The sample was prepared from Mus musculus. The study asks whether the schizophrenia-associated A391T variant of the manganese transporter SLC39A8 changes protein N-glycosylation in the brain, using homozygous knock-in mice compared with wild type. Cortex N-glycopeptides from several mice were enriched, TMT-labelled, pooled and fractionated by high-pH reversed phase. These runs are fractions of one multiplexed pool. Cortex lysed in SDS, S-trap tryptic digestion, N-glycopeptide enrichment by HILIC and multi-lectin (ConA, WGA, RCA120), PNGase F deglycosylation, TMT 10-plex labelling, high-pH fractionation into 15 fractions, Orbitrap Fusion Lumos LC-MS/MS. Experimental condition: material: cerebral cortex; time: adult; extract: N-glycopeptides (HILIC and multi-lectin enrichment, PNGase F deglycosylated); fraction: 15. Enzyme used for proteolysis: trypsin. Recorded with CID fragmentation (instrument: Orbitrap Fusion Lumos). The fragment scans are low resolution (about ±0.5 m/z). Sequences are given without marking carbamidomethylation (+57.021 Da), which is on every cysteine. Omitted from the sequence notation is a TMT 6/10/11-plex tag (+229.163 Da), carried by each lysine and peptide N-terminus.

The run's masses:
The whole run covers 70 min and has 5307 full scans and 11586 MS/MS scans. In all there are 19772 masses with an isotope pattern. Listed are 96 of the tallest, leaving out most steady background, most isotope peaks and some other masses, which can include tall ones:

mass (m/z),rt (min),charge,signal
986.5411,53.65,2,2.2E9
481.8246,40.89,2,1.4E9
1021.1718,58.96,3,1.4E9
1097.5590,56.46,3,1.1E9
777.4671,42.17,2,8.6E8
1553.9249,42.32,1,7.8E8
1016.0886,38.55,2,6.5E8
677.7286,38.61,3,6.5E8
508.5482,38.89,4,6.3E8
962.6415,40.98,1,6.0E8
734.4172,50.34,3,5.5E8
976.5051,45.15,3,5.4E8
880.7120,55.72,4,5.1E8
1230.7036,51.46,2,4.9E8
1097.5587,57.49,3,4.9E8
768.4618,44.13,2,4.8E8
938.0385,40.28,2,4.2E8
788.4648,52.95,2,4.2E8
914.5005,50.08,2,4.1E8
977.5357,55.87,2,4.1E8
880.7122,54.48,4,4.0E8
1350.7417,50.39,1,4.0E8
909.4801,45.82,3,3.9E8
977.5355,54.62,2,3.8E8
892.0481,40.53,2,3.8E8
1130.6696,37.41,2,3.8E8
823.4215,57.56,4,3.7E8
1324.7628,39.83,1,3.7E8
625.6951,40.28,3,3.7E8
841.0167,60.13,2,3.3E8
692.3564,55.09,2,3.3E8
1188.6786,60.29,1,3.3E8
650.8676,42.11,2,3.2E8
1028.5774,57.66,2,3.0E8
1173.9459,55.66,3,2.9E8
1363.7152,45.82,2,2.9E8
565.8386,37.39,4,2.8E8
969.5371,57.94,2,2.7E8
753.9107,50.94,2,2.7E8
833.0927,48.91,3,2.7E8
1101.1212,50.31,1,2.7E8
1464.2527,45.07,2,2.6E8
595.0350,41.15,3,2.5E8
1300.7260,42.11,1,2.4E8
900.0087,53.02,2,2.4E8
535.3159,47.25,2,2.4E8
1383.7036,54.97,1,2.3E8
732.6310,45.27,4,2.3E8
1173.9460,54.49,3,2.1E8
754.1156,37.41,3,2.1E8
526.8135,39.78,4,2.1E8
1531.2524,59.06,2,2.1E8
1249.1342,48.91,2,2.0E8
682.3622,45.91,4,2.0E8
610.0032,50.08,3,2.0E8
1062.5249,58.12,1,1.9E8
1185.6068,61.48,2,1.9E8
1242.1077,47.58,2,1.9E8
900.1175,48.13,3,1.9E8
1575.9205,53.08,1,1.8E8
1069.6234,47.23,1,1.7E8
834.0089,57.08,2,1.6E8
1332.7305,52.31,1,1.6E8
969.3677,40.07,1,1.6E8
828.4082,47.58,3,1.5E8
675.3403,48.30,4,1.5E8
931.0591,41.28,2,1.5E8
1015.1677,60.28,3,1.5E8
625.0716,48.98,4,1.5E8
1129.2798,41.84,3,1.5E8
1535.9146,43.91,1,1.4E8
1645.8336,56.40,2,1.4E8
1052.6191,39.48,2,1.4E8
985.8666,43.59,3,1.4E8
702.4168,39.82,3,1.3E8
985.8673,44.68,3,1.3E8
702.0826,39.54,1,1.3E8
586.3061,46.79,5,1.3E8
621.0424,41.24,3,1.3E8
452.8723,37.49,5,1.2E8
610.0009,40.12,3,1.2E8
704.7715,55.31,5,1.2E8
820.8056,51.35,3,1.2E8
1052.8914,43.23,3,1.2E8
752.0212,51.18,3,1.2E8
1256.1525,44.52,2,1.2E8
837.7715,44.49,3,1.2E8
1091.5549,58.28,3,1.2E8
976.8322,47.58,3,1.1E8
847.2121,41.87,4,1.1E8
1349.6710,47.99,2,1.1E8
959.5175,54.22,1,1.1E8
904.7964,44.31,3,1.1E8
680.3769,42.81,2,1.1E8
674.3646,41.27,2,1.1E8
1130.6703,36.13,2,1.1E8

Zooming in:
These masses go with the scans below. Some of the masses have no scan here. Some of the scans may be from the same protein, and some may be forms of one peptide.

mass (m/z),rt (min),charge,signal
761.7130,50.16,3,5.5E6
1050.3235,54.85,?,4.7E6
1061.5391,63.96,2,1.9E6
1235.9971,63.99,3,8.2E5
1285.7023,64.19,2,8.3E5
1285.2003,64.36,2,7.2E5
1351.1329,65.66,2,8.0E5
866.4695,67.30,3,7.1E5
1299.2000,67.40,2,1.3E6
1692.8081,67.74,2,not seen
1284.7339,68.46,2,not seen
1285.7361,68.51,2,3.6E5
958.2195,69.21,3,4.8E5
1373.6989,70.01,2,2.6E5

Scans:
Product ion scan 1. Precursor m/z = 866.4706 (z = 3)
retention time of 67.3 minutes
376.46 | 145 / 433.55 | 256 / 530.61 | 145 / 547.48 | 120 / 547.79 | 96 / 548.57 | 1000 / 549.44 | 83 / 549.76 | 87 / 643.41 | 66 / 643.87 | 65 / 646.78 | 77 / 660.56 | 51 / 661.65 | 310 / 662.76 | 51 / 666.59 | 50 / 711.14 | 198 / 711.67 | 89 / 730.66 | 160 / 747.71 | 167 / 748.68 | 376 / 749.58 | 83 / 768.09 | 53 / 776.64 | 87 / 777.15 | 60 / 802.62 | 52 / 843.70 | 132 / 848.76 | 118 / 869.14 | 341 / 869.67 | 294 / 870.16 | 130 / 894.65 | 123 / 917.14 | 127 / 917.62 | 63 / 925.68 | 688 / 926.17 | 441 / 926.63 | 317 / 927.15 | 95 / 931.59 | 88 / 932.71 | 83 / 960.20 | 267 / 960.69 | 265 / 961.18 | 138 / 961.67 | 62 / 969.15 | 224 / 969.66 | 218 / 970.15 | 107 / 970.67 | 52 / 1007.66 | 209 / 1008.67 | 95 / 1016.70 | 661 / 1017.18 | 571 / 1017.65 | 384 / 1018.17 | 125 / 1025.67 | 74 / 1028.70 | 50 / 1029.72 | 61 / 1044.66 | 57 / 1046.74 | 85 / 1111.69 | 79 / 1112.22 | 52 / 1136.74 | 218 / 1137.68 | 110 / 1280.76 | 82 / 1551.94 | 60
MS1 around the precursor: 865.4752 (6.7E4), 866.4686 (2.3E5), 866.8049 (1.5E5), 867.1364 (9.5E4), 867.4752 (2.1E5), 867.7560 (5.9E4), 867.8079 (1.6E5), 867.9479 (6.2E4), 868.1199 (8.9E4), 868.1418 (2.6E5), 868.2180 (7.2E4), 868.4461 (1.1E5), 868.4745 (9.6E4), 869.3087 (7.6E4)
Candidate: MWVTFLEGSSALNALSLN[Deamidated]GK - fairly high
What each peak is:
y1+: 376.46
y2+: 433.55
y3+: 548.57
y4+: 661.65
y5+: 748.68
y8+: 1046.74
b2+: 547.48
b4+: 747.71
b5+: 894.65
b6+: 1007.66
b7+: 1136.74
b9+: 1280.76
b12+: 1551.94
b12++: 776.64
b14++: 869.14
b15++: 925.68
b16++: 969.15
b17++: 1025.67
b19++: 1111.69
y3-H2O+: 530.61
y5-H2O+: 730.66
y8-NH3+: 1029.72
b11-H2O++: 711.14
b16-H2O++: 960.20
b17-H2O++: 1016.70
y6-H2O+ or y15-H2O++: 843.70
y3+ isotope: 549.44
y4+ isotope: 662.76
y5+ isotope: 749.58
b6+ isotope: 1008.67
b7+ isotope: 1137.68

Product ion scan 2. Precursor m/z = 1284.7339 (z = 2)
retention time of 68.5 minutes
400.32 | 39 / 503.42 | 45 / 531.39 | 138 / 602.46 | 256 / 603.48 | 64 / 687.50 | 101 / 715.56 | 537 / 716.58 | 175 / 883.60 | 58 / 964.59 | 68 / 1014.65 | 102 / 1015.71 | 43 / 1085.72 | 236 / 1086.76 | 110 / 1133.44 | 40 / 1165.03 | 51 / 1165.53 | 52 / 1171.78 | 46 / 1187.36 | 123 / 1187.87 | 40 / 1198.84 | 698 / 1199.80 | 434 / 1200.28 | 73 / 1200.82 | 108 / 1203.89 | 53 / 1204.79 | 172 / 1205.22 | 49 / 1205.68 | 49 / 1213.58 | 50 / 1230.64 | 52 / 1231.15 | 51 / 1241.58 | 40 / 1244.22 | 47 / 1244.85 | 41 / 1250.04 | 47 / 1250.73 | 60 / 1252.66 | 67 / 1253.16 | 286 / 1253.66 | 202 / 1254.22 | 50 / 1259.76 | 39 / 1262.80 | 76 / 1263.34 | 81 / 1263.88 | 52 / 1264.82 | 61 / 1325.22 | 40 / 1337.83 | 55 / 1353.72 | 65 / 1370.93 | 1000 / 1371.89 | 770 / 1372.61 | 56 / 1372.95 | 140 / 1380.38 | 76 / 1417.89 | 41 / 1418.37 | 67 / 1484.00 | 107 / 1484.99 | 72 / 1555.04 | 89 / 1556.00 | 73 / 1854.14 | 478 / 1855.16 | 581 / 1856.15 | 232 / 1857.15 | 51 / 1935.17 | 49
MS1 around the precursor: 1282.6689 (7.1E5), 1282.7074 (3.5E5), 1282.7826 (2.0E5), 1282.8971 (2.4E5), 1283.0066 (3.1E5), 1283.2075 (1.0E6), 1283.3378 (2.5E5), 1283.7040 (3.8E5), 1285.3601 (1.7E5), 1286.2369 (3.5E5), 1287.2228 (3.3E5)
Candidate: IGMAIPAMAIPPVIMNTLEK - fairly high
What each peak is:
y6+: 964.59
y10+: 1370.93
y11+: 1484.00
y12+: 1555.04
y15+: 1854.14
b2+: 400.32
b3+: 531.39
b4+: 602.46
b5+: 715.56
b7+: 883.60
b8+: 1014.65
b9+: 1085.72
b10+: 1198.84
a3+: 503.42
a5+: 687.50
b4+ isotope: 603.48
b5+ isotope: 716.58
b8+ isotope: 1015.71
b9+ isotope: 1086.76
b10+ isotope: 1199.80
y10+ isotope: 1371.89
y11+ isotope: 1484.99
y12+ isotope: 1556.00
y15+ isotope: 1855.16

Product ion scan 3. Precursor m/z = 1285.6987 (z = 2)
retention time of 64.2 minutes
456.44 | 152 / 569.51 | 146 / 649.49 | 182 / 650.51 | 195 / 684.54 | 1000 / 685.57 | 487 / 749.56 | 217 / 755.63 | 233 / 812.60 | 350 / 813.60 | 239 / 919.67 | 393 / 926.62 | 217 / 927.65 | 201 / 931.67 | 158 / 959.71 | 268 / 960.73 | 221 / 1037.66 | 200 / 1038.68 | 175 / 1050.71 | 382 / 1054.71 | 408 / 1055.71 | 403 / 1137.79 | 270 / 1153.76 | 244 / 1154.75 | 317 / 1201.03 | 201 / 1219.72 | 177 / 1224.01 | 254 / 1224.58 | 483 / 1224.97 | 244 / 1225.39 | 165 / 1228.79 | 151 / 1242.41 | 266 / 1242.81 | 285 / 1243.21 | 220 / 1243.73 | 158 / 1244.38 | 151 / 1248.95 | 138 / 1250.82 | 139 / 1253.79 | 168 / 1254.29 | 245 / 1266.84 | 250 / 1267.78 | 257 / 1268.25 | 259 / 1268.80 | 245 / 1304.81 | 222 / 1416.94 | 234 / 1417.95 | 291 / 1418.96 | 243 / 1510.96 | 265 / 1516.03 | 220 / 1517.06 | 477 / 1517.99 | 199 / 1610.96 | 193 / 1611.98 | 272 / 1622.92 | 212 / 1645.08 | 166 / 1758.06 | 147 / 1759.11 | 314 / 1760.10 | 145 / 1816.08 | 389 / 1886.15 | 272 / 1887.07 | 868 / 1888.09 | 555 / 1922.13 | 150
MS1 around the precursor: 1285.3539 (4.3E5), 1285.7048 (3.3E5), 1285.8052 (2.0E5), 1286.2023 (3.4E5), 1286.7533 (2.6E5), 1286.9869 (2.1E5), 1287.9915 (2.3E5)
Candidate: ILLDAGFTN[Deamidated]ELVQNYWSK - low; or ILLDAGFTNELVQ[Deamidated]NYWSK - very low
What each peak is under the best match:
y3+: 649.49
y4+: 812.60
y5+: 926.62
y6+: 1054.71
y7+: 1153.76
y8+: 1266.84
y10+: 1510.96
y11+: 1611.98
y13+: 1816.08
y14+: 1887.07
b2+: 456.44
b3+: 569.51
b4+: 684.54
b5+: 755.63
b7+: 959.71
b10+: 1304.81
b11+: 1417.95
b12+: 1517.06
b13+: 1645.08
b15+: 1922.13
y6-NH3+: 1037.66
a7+: 931.67
y12+ or b14+: 1759.11
b4+ isotope: 685.57
b11+ isotope: 1418.96
b12+ isotope: 1517.99
y14+ isotope: 1888.09

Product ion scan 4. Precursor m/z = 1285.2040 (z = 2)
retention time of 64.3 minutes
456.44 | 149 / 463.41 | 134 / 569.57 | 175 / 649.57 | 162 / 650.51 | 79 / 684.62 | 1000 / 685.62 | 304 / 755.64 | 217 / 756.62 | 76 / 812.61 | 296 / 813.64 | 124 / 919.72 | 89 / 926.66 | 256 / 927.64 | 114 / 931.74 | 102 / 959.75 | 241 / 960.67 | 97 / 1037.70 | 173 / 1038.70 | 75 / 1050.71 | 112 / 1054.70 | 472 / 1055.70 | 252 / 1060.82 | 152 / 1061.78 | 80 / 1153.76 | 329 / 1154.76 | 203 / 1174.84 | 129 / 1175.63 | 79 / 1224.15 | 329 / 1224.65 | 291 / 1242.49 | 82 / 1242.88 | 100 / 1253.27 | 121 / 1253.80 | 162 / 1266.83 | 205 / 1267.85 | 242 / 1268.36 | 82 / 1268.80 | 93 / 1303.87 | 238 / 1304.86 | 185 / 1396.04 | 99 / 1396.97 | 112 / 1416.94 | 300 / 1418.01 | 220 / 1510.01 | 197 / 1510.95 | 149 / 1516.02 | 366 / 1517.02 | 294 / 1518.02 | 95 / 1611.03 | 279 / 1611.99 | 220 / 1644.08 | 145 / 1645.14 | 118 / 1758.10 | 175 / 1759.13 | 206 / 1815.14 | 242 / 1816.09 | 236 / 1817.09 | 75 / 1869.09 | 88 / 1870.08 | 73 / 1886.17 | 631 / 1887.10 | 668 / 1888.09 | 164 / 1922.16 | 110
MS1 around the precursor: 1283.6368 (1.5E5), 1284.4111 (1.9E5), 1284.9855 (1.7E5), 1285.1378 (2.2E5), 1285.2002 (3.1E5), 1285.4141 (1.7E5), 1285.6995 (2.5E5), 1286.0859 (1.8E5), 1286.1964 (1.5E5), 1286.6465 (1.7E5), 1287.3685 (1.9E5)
Candidate: ILLDAGFTNELVQNYWSK - high
What each peak is:
y2+: 463.41
y3+: 649.57
y5+: 926.66
y6+: 1054.70
y7+: 1153.76
y8+: 1266.83
y9+: 1396.04
y10+: 1510.01
y11+: 1611.03
y13+: 1815.14
y14+: 1886.17
b2+: 456.44
b3+: 569.57
b4+: 684.62
b5+: 755.64
b7+: 959.75
b8+: 1060.82
b9+: 1174.84
b10+: 1303.87
b11+: 1416.94
b12+: 1516.02
b13+: 1644.08
y6-NH3+: 1037.70
y14-NH3+: 1869.09
a7+: 931.74
y4+ or b6+: 812.61
y12+ or b14+: 1758.10
y3+ isotope: 650.51
b4+ isotope: 685.62
b5+ isotope: 756.62
y5+ isotope: 927.64
b7+ isotope: 960.67
y6-NH3+ isotope: 1038.70
y6+ isotope: 1055.70
b8+ isotope: 1061.78
y7+ isotope: 1154.76
b10+ isotope: 1304.86
b11+ isotope: 1418.01
y10+ isotope: 1510.95
b12+ isotope: 1517.02
y11+ isotope: 1611.99
b13+ isotope: 1645.14
y13+ isotope: 1816.09
y14-NH3+ isotope: 1870.08
y14+ isotope: 1887.10

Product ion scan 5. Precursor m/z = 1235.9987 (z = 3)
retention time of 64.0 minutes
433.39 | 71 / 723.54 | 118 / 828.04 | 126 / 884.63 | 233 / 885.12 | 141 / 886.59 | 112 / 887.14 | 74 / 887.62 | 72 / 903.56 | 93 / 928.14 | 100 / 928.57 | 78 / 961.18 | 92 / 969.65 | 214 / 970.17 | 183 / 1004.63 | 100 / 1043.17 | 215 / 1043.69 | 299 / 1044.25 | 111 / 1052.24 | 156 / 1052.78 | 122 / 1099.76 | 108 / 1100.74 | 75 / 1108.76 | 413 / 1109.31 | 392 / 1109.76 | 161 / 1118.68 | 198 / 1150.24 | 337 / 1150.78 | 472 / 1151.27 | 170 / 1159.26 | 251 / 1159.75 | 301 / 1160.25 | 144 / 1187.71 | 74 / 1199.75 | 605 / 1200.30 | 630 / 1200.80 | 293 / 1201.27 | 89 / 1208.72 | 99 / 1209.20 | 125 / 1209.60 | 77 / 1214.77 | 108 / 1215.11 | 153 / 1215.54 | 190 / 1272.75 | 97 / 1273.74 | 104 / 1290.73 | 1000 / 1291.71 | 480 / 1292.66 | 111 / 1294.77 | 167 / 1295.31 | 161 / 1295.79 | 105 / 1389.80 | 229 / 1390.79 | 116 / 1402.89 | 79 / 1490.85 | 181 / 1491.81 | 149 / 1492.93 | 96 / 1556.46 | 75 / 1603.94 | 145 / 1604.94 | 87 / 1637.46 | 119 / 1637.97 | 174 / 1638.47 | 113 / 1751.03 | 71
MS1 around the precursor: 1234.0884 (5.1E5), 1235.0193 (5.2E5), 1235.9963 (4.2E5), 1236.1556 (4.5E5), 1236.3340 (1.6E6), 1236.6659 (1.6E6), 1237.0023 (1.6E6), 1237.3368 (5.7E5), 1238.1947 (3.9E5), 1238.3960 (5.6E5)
Candidate: TEVKPVATEQLLSTFLTVGN[Deamidated]NTCFYGK - fairly high
What each peak is:
y2+: 433.39
y5+: 903.56
y6+: 1004.63
y7+: 1118.68
y9+: 1290.73
y10+: 1389.80
y11+: 1490.85
y12+: 1603.94
y13+: 1751.03
b11++: 828.04
b12++: 884.63
b13++: 928.14
b15++: 1052.24
b16++: 1108.76
b17++: 1159.26
b18++: 1209.20
b20++: 1294.77
b25++: 1637.46
y5-NH3+: 886.59
y9-H2O+: 1272.75
y9-NH3+: 1273.74
y15-H2O++: 961.18
b15-H2O++: 1043.17
b16-H2O++: 1099.76
b17-H2O++: 1150.24
b18-H2O++: 1199.75
y9+ isotope: 1291.71
y10+ isotope: 1390.79
y11+ isotope: 1491.81
y12+ isotope: 1604.94

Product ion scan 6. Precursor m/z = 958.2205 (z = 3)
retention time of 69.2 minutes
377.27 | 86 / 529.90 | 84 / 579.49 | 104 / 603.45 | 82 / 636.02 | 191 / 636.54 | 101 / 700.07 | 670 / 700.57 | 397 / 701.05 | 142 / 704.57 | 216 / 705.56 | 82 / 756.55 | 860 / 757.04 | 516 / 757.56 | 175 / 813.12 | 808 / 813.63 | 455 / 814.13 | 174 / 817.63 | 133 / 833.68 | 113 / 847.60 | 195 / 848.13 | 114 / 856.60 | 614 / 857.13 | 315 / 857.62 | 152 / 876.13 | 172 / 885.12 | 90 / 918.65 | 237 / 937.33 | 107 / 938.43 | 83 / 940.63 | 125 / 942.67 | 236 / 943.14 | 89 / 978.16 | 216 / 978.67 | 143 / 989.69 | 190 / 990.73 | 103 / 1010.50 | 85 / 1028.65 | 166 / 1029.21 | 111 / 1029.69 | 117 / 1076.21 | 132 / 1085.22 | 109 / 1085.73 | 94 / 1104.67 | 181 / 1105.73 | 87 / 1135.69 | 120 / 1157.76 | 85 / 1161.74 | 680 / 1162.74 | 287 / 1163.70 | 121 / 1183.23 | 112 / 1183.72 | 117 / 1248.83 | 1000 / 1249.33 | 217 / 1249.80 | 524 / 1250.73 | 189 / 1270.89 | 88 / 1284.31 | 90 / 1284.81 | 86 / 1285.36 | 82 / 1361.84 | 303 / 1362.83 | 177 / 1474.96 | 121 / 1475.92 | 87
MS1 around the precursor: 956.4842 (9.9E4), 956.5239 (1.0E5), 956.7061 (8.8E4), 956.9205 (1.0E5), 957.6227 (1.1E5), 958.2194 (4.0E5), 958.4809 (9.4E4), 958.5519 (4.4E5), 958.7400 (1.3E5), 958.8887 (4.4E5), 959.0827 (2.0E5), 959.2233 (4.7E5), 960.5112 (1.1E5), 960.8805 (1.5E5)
Candidate: KLDNEVLQLLSGN[Deamidated]ATLTLIAMR - high
What each peak is:
y3+: 377.27
y5+: 603.45
y6+: 704.57
y7+: 817.63
y8+: 918.65
y9+: 989.69
y10+: 1104.67
y11+: 1161.74
y13+: 1361.84
y14+: 1474.96
b2+: 700.57
b5++: 529.90
b6+: 1157.76
b6++: 579.49
b7+: 1270.89
b7++: 636.02
b8++: 700.07
b9++: 756.55
b10++: 813.12
b11++: 856.60
b12++: 885.12
b13++: 942.67
b14++: 978.16
b15++: 1028.65
b16++: 1085.22
b17++: 1135.69
b20++: 1284.31
b11-H2O++: 847.60
b12-H2O++: 876.13
b16-H2O++: 1076.21
y12+ or b19++: 1248.83
y6+ isotope: 705.56
y9+ isotope: 990.73
y10+ isotope: 1105.73
y11+ isotope: 1162.74
y13+ isotope: 1362.83
y14+ isotope: 1475.92

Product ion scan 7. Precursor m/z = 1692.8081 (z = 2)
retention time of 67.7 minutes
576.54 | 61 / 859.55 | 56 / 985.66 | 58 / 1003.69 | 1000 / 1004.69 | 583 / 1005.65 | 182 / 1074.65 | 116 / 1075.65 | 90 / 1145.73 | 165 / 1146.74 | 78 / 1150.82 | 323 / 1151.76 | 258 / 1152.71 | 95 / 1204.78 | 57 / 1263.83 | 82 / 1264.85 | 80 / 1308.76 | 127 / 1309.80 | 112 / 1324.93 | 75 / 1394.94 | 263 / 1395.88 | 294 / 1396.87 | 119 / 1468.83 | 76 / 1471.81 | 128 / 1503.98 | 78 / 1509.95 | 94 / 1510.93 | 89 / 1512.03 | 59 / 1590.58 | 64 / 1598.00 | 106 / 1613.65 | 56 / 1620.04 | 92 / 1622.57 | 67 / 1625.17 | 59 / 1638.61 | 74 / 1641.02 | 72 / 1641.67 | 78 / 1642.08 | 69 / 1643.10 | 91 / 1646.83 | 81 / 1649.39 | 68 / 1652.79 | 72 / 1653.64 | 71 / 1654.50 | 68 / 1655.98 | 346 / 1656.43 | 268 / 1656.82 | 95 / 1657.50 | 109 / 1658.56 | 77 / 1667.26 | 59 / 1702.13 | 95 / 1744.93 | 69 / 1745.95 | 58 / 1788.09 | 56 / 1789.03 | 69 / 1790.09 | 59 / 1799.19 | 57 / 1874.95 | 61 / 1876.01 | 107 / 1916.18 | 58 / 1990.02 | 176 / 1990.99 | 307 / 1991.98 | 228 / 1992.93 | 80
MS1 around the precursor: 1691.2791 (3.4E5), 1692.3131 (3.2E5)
Candidate: VEQLCSGAAYCQ[Deamidated]FMDMLFPGCISLK - low; or VEQLCSGAAYCQFMDMLFPGCISLK selected as M+1 - very low
What each peak is under the best match:
y3+: 576.54
y8+: 1150.82
y9+: 1263.83
y10+: 1394.94
y11+: 1509.95
y12+: 1641.02
y13+: 1788.09
b5+: 859.55
b8+: 1074.65
b9+: 1145.73
b10+: 1308.76
b11+: 1468.83
b12+: 1598.00
b13+: 1744.93
b14+: 1876.01
b15+: 1990.99
y7+ or b7+: 1003.69
b8+ isotope: 1075.65
b9+ isotope: 1146.74
y8+ isotope: 1151.76
y9+ isotope: 1264.85
b10+ isotope: 1309.80
y11+ isotope: 1510.93
b13+ isotope: 1745.95
y13+ isotope: 1789.03
b15+ isotope: 1991.98

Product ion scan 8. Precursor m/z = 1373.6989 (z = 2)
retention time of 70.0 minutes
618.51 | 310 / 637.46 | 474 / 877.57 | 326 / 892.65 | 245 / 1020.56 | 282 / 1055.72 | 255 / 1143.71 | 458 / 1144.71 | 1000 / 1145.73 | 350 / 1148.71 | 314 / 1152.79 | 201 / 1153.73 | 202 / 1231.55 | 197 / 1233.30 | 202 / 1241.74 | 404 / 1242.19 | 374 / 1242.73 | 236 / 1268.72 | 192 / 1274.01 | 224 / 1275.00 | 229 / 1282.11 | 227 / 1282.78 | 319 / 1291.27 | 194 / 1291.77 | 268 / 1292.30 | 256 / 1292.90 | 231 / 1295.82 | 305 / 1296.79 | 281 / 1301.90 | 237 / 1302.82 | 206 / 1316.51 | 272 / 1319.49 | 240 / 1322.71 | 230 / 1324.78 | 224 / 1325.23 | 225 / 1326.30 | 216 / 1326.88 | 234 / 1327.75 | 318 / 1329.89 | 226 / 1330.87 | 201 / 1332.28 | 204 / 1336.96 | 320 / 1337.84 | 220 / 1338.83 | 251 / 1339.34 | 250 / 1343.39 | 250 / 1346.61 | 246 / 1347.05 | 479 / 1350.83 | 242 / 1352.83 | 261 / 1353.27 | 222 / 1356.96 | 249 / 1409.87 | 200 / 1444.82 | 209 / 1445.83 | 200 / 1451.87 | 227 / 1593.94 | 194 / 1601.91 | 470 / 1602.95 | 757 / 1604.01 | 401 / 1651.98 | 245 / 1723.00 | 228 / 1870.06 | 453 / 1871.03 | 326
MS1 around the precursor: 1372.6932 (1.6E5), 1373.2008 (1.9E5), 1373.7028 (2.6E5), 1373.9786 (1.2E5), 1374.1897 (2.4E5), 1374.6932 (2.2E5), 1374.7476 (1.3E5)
Candidate: MAAEFIQQFNNQAFSVGQQLVF - medium
What each peak is:
y8+: 877.57
y13+: 1451.87
b6+: 892.65
b7+: 1020.56
b8+: 1148.71
b9+: 1295.82
b10+: 1409.87
b12+: 1651.98
b13+: 1723.00
b14+: 1870.06
b9+ isotope: 1296.79
b14+ isotope: 1871.03

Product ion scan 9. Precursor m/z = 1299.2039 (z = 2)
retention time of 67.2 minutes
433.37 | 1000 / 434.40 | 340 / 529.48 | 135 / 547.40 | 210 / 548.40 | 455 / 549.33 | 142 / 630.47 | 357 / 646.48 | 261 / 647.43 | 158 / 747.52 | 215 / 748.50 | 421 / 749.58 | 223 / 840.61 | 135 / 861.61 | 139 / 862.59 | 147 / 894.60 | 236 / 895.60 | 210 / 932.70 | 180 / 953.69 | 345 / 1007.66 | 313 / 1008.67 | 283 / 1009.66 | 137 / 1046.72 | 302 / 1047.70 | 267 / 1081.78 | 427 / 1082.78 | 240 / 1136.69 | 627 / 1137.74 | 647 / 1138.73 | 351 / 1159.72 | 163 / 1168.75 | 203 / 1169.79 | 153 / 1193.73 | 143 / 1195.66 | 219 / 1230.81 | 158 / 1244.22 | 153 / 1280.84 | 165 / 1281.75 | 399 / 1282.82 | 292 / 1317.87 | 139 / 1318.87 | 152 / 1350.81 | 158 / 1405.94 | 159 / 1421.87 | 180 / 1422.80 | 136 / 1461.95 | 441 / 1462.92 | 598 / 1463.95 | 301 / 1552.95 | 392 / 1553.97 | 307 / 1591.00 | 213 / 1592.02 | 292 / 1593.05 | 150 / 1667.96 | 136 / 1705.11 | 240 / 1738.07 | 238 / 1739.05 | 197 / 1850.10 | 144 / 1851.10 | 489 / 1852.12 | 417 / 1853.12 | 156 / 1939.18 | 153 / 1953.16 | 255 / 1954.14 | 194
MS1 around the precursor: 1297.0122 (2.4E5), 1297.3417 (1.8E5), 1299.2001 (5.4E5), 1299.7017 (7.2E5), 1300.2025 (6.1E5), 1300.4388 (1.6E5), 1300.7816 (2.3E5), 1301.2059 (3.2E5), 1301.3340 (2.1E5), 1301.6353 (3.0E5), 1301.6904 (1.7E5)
The same neutral mass as scan 1, in a different charge state and at about the same time. Shared peaks include that scan's b5+, b6+, b7+, b9+, y2+, y3+, y5+ and y8+.
Candidate: MWVTFLEGSSALNALSLN[Deamidated]GK - high
What each peak is:
y2+: 433.37
y3+: 548.40
y5+: 748.50
y6+: 861.61
y7+: 932.70
y8+: 1046.72
y9+: 1159.72
y10+: 1230.81
y11+: 1317.87
y13+: 1461.95
y14+: 1591.00
y16+: 1851.10
b2+: 547.40
b3+: 646.48
b4+: 747.52
b5+: 894.60
b6+: 1007.66
b7+: 1136.69
b8+: 1193.73
b9+: 1280.84
b15+: 1850.10
b2-H2O+: 529.48
y2+ isotope: 434.40
y3+ isotope: 549.33
y5+ isotope: 749.58
y16+ isotope: 1852.12

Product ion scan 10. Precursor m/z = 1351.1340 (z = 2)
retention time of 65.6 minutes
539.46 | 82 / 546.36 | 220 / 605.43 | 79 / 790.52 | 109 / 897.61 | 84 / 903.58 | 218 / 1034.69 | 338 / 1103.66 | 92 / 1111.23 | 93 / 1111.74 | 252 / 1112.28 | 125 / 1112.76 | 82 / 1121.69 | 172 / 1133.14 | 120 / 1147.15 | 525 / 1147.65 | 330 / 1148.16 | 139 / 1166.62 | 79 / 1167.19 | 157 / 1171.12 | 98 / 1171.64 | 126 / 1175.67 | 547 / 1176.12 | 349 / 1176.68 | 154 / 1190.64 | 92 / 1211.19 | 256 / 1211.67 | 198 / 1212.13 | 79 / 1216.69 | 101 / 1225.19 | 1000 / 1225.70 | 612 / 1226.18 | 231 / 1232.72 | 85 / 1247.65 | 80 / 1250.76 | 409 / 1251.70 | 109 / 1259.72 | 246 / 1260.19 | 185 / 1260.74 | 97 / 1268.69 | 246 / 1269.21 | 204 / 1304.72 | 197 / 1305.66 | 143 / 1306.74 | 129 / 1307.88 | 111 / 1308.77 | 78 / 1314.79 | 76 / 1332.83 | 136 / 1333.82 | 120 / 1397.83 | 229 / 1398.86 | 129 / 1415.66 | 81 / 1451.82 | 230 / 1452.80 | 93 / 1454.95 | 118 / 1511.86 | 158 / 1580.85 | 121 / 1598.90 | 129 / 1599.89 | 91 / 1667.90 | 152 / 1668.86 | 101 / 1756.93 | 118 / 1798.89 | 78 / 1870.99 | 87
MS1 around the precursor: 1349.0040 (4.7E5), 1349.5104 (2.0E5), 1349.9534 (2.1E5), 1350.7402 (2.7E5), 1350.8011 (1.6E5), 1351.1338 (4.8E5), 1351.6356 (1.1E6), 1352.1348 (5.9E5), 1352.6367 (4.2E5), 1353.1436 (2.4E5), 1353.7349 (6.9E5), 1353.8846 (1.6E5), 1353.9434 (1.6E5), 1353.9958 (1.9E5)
Candidate: MPFGQLMSEFGGSGTGGWVHGVSF - high
What each peak is:
y5+: 546.36
y12+: 1190.64
y13+: 1247.65
y14+: 1304.72
y15+: 1451.82
y16+: 1580.85
y17+: 1667.90
y18+: 1798.89
y23++: 1171.12
b3+: 605.43
b5+: 790.52
b6+: 903.58
b7+: 1034.69
b8+: 1121.69
b9+: 1250.76
b10+: 1397.83
b11+: 1454.95
b12+: 1511.86
b13+: 1598.90
b15+: 1756.93
b17+: 1870.99
b20++: 1147.15
b21++: 1175.67
b22++: 1225.19
b23++: 1268.69
b9-H2O+: 1232.72
b21-H2O++: 1166.62
y11+ or b8-H2O+: 1103.66
b9+ isotope: 1251.70
y14+ isotope: 1305.66
b10+ isotope: 1398.86
y15+ isotope: 1452.80
b13+ isotope: 1599.89
y17+ isotope: 1668.86

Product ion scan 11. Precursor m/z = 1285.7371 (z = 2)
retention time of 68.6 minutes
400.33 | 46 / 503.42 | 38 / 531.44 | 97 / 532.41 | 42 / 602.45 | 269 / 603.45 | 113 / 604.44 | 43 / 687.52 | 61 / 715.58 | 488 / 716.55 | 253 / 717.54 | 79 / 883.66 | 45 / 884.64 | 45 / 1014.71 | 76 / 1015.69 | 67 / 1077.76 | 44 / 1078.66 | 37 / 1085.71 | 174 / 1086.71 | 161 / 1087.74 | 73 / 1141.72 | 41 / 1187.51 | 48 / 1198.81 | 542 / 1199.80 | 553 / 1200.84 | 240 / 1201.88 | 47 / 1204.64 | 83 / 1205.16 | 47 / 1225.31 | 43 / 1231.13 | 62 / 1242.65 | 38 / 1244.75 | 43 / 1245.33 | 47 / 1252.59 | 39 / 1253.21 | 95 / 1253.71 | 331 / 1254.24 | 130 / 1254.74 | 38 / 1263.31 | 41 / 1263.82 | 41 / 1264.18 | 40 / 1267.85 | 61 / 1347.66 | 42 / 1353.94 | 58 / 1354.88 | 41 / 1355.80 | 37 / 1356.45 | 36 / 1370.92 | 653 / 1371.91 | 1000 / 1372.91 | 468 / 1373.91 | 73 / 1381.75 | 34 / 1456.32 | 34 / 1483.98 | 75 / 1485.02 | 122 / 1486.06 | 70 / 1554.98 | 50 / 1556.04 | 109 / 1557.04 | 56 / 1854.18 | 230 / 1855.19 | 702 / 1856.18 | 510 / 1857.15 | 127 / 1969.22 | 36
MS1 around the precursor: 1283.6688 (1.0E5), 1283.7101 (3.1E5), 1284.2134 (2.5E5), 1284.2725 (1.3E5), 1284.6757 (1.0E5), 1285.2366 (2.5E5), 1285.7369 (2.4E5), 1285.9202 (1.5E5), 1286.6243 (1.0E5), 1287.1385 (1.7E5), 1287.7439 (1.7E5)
Candidate: IGMAIPAMAIPPVIMNTLEK selected as M+2 - medium; or IGMAIPAMAIPPVIMN[Deamidated]TLEK selected as M+1 - very low
What each peak is under the best match:
y7+: 1077.76
y10+: 1370.92
y11+: 1483.98
y12+: 1554.98
y15+: 1854.18
b2+: 400.33
b3+: 531.44
b4+: 602.45
b5+: 715.58
b7+: 883.66
b8+: 1014.71
b9+: 1085.71
b10+: 1198.81
y10-NH3+: 1353.94
a3+: 503.42
a5+: 687.52
a11+: 1267.85
b3+ isotope: 532.41
b4+ isotope: 603.45
b5+ isotope: 716.55
y7+ isotope: 1078.66
y10-NH3+ isotope: 1354.88

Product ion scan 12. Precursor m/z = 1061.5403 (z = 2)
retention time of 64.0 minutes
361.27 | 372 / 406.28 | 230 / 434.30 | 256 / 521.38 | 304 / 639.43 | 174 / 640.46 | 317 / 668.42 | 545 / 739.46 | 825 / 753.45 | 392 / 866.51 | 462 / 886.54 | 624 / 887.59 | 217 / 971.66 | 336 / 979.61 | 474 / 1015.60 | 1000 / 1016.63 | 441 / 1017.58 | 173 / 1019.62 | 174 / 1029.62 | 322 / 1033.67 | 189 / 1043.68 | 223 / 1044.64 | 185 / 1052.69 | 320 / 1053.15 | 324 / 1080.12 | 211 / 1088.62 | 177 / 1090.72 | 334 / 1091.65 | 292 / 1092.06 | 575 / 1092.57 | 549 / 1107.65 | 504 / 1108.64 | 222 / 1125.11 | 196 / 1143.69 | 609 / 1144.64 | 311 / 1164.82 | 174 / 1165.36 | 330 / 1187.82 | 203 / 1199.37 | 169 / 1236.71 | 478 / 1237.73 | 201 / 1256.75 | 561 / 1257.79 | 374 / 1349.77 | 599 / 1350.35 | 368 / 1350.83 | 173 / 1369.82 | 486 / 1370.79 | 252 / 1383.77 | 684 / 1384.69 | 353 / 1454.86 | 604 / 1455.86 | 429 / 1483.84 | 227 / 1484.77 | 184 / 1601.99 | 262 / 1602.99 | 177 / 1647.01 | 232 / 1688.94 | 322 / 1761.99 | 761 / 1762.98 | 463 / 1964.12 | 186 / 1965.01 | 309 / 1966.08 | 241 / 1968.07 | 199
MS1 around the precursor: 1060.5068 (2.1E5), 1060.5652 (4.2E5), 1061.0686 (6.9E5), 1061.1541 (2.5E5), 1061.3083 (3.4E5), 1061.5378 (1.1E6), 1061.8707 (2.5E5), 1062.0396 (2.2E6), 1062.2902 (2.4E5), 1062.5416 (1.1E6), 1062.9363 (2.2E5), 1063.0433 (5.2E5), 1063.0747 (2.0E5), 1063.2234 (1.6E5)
Candidate: GFSFAFEQLLNYN[Deamidated]VSR - high
What each peak is:
y3+: 361.27
y5+: 639.43
y6+: 753.45
y7+: 866.51
y8+: 979.61
y9+: 1107.65
y10+: 1236.71
y11+: 1383.77
y12+: 1454.86
y13+: 1601.99
y14+: 1688.94
b2+: 434.30
b3+: 521.38
b4+: 668.42
b5+: 739.46
b6+: 886.54
b7+: 1015.60
b8+: 1143.69
b9+: 1256.75
b10+: 1369.82
b11+: 1483.84
b12+: 1647.01
b13+: 1761.99
a2+: 406.28
a4+: 640.46
prec-H2O++: 1052.69
b6+ isotope: 887.59
b7+ isotope: 1016.63
y9+ isotope: 1108.64
b8+ isotope: 1144.64
y10+ isotope: 1237.73
b9+ isotope: 1257.79
b10+ isotope: 1370.79
y11+ isotope: 1384.69
y12+ isotope: 1455.86
b11+ isotope: 1484.77
y13+ isotope: 1602.99
b13+ isotope: 1762.98

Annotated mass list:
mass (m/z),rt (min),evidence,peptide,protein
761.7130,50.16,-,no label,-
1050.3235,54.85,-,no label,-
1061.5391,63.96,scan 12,GFSFAFEQLLNYN[Deamidated]VSR,Cacna2d1
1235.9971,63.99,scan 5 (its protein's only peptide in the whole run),TEVKPVATEQLLSTFLTVGN[Deamidated]NTCFYGK,Fam20b (rests on one peptide)
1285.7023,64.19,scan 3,ILLDAGFTN[Deamidated]ELVQNYWSK (only a guess),"Cacna2d1, if the peptide is right"
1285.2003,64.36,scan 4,ILLDAGFTNELVQNYWSK,Cacna2d1
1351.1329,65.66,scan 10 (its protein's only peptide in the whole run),MPFGQLMSEFGGSGTGGWVHGVSF,Arpc1a (rests on one peptide)
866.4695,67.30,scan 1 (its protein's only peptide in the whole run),MWVTFLEGSSALNALSLN[Deamidated]GK,Synj1 (rests on one peptide)
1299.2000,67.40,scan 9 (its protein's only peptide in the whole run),MWVTFLEGSSALNALSLN[Deamidated]GK,Synj1 (rests on one peptide)
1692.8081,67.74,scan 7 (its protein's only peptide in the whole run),VEQLCSGAAYCQ[Deamidated]FMDMLFPGCISLK (uncertain),Mapre2 (rests on one peptide)
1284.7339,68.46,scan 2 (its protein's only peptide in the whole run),IGMAIPAMAIPPVIMNTLEK,Sfxn3 (rests on one peptide)
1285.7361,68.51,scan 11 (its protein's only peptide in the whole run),IGMAIPAMAIPPVIMNTLEK selected as M+2 (uncertain),Sfxn3 (rests on one peptide)
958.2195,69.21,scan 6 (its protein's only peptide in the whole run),KLDNEVLQLLSGN[Deamidated]ATLTLIAMR,Vcam1 (rests on one peptide)
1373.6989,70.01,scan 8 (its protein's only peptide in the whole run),MAAEFIQQFNNQAFSVGQQLVF (uncertain),"Nsf, if the peptide is right (rests on one peptide)"

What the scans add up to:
- Scans 4 and 12: 2 peptides of Voltage-dependent calcium channel subunit alpha-2/delta-1 (Cacna2d1, O08532). These scans cover residues 336-351 and 705-722 of its 1103 residues. Scan 3 may belong here too.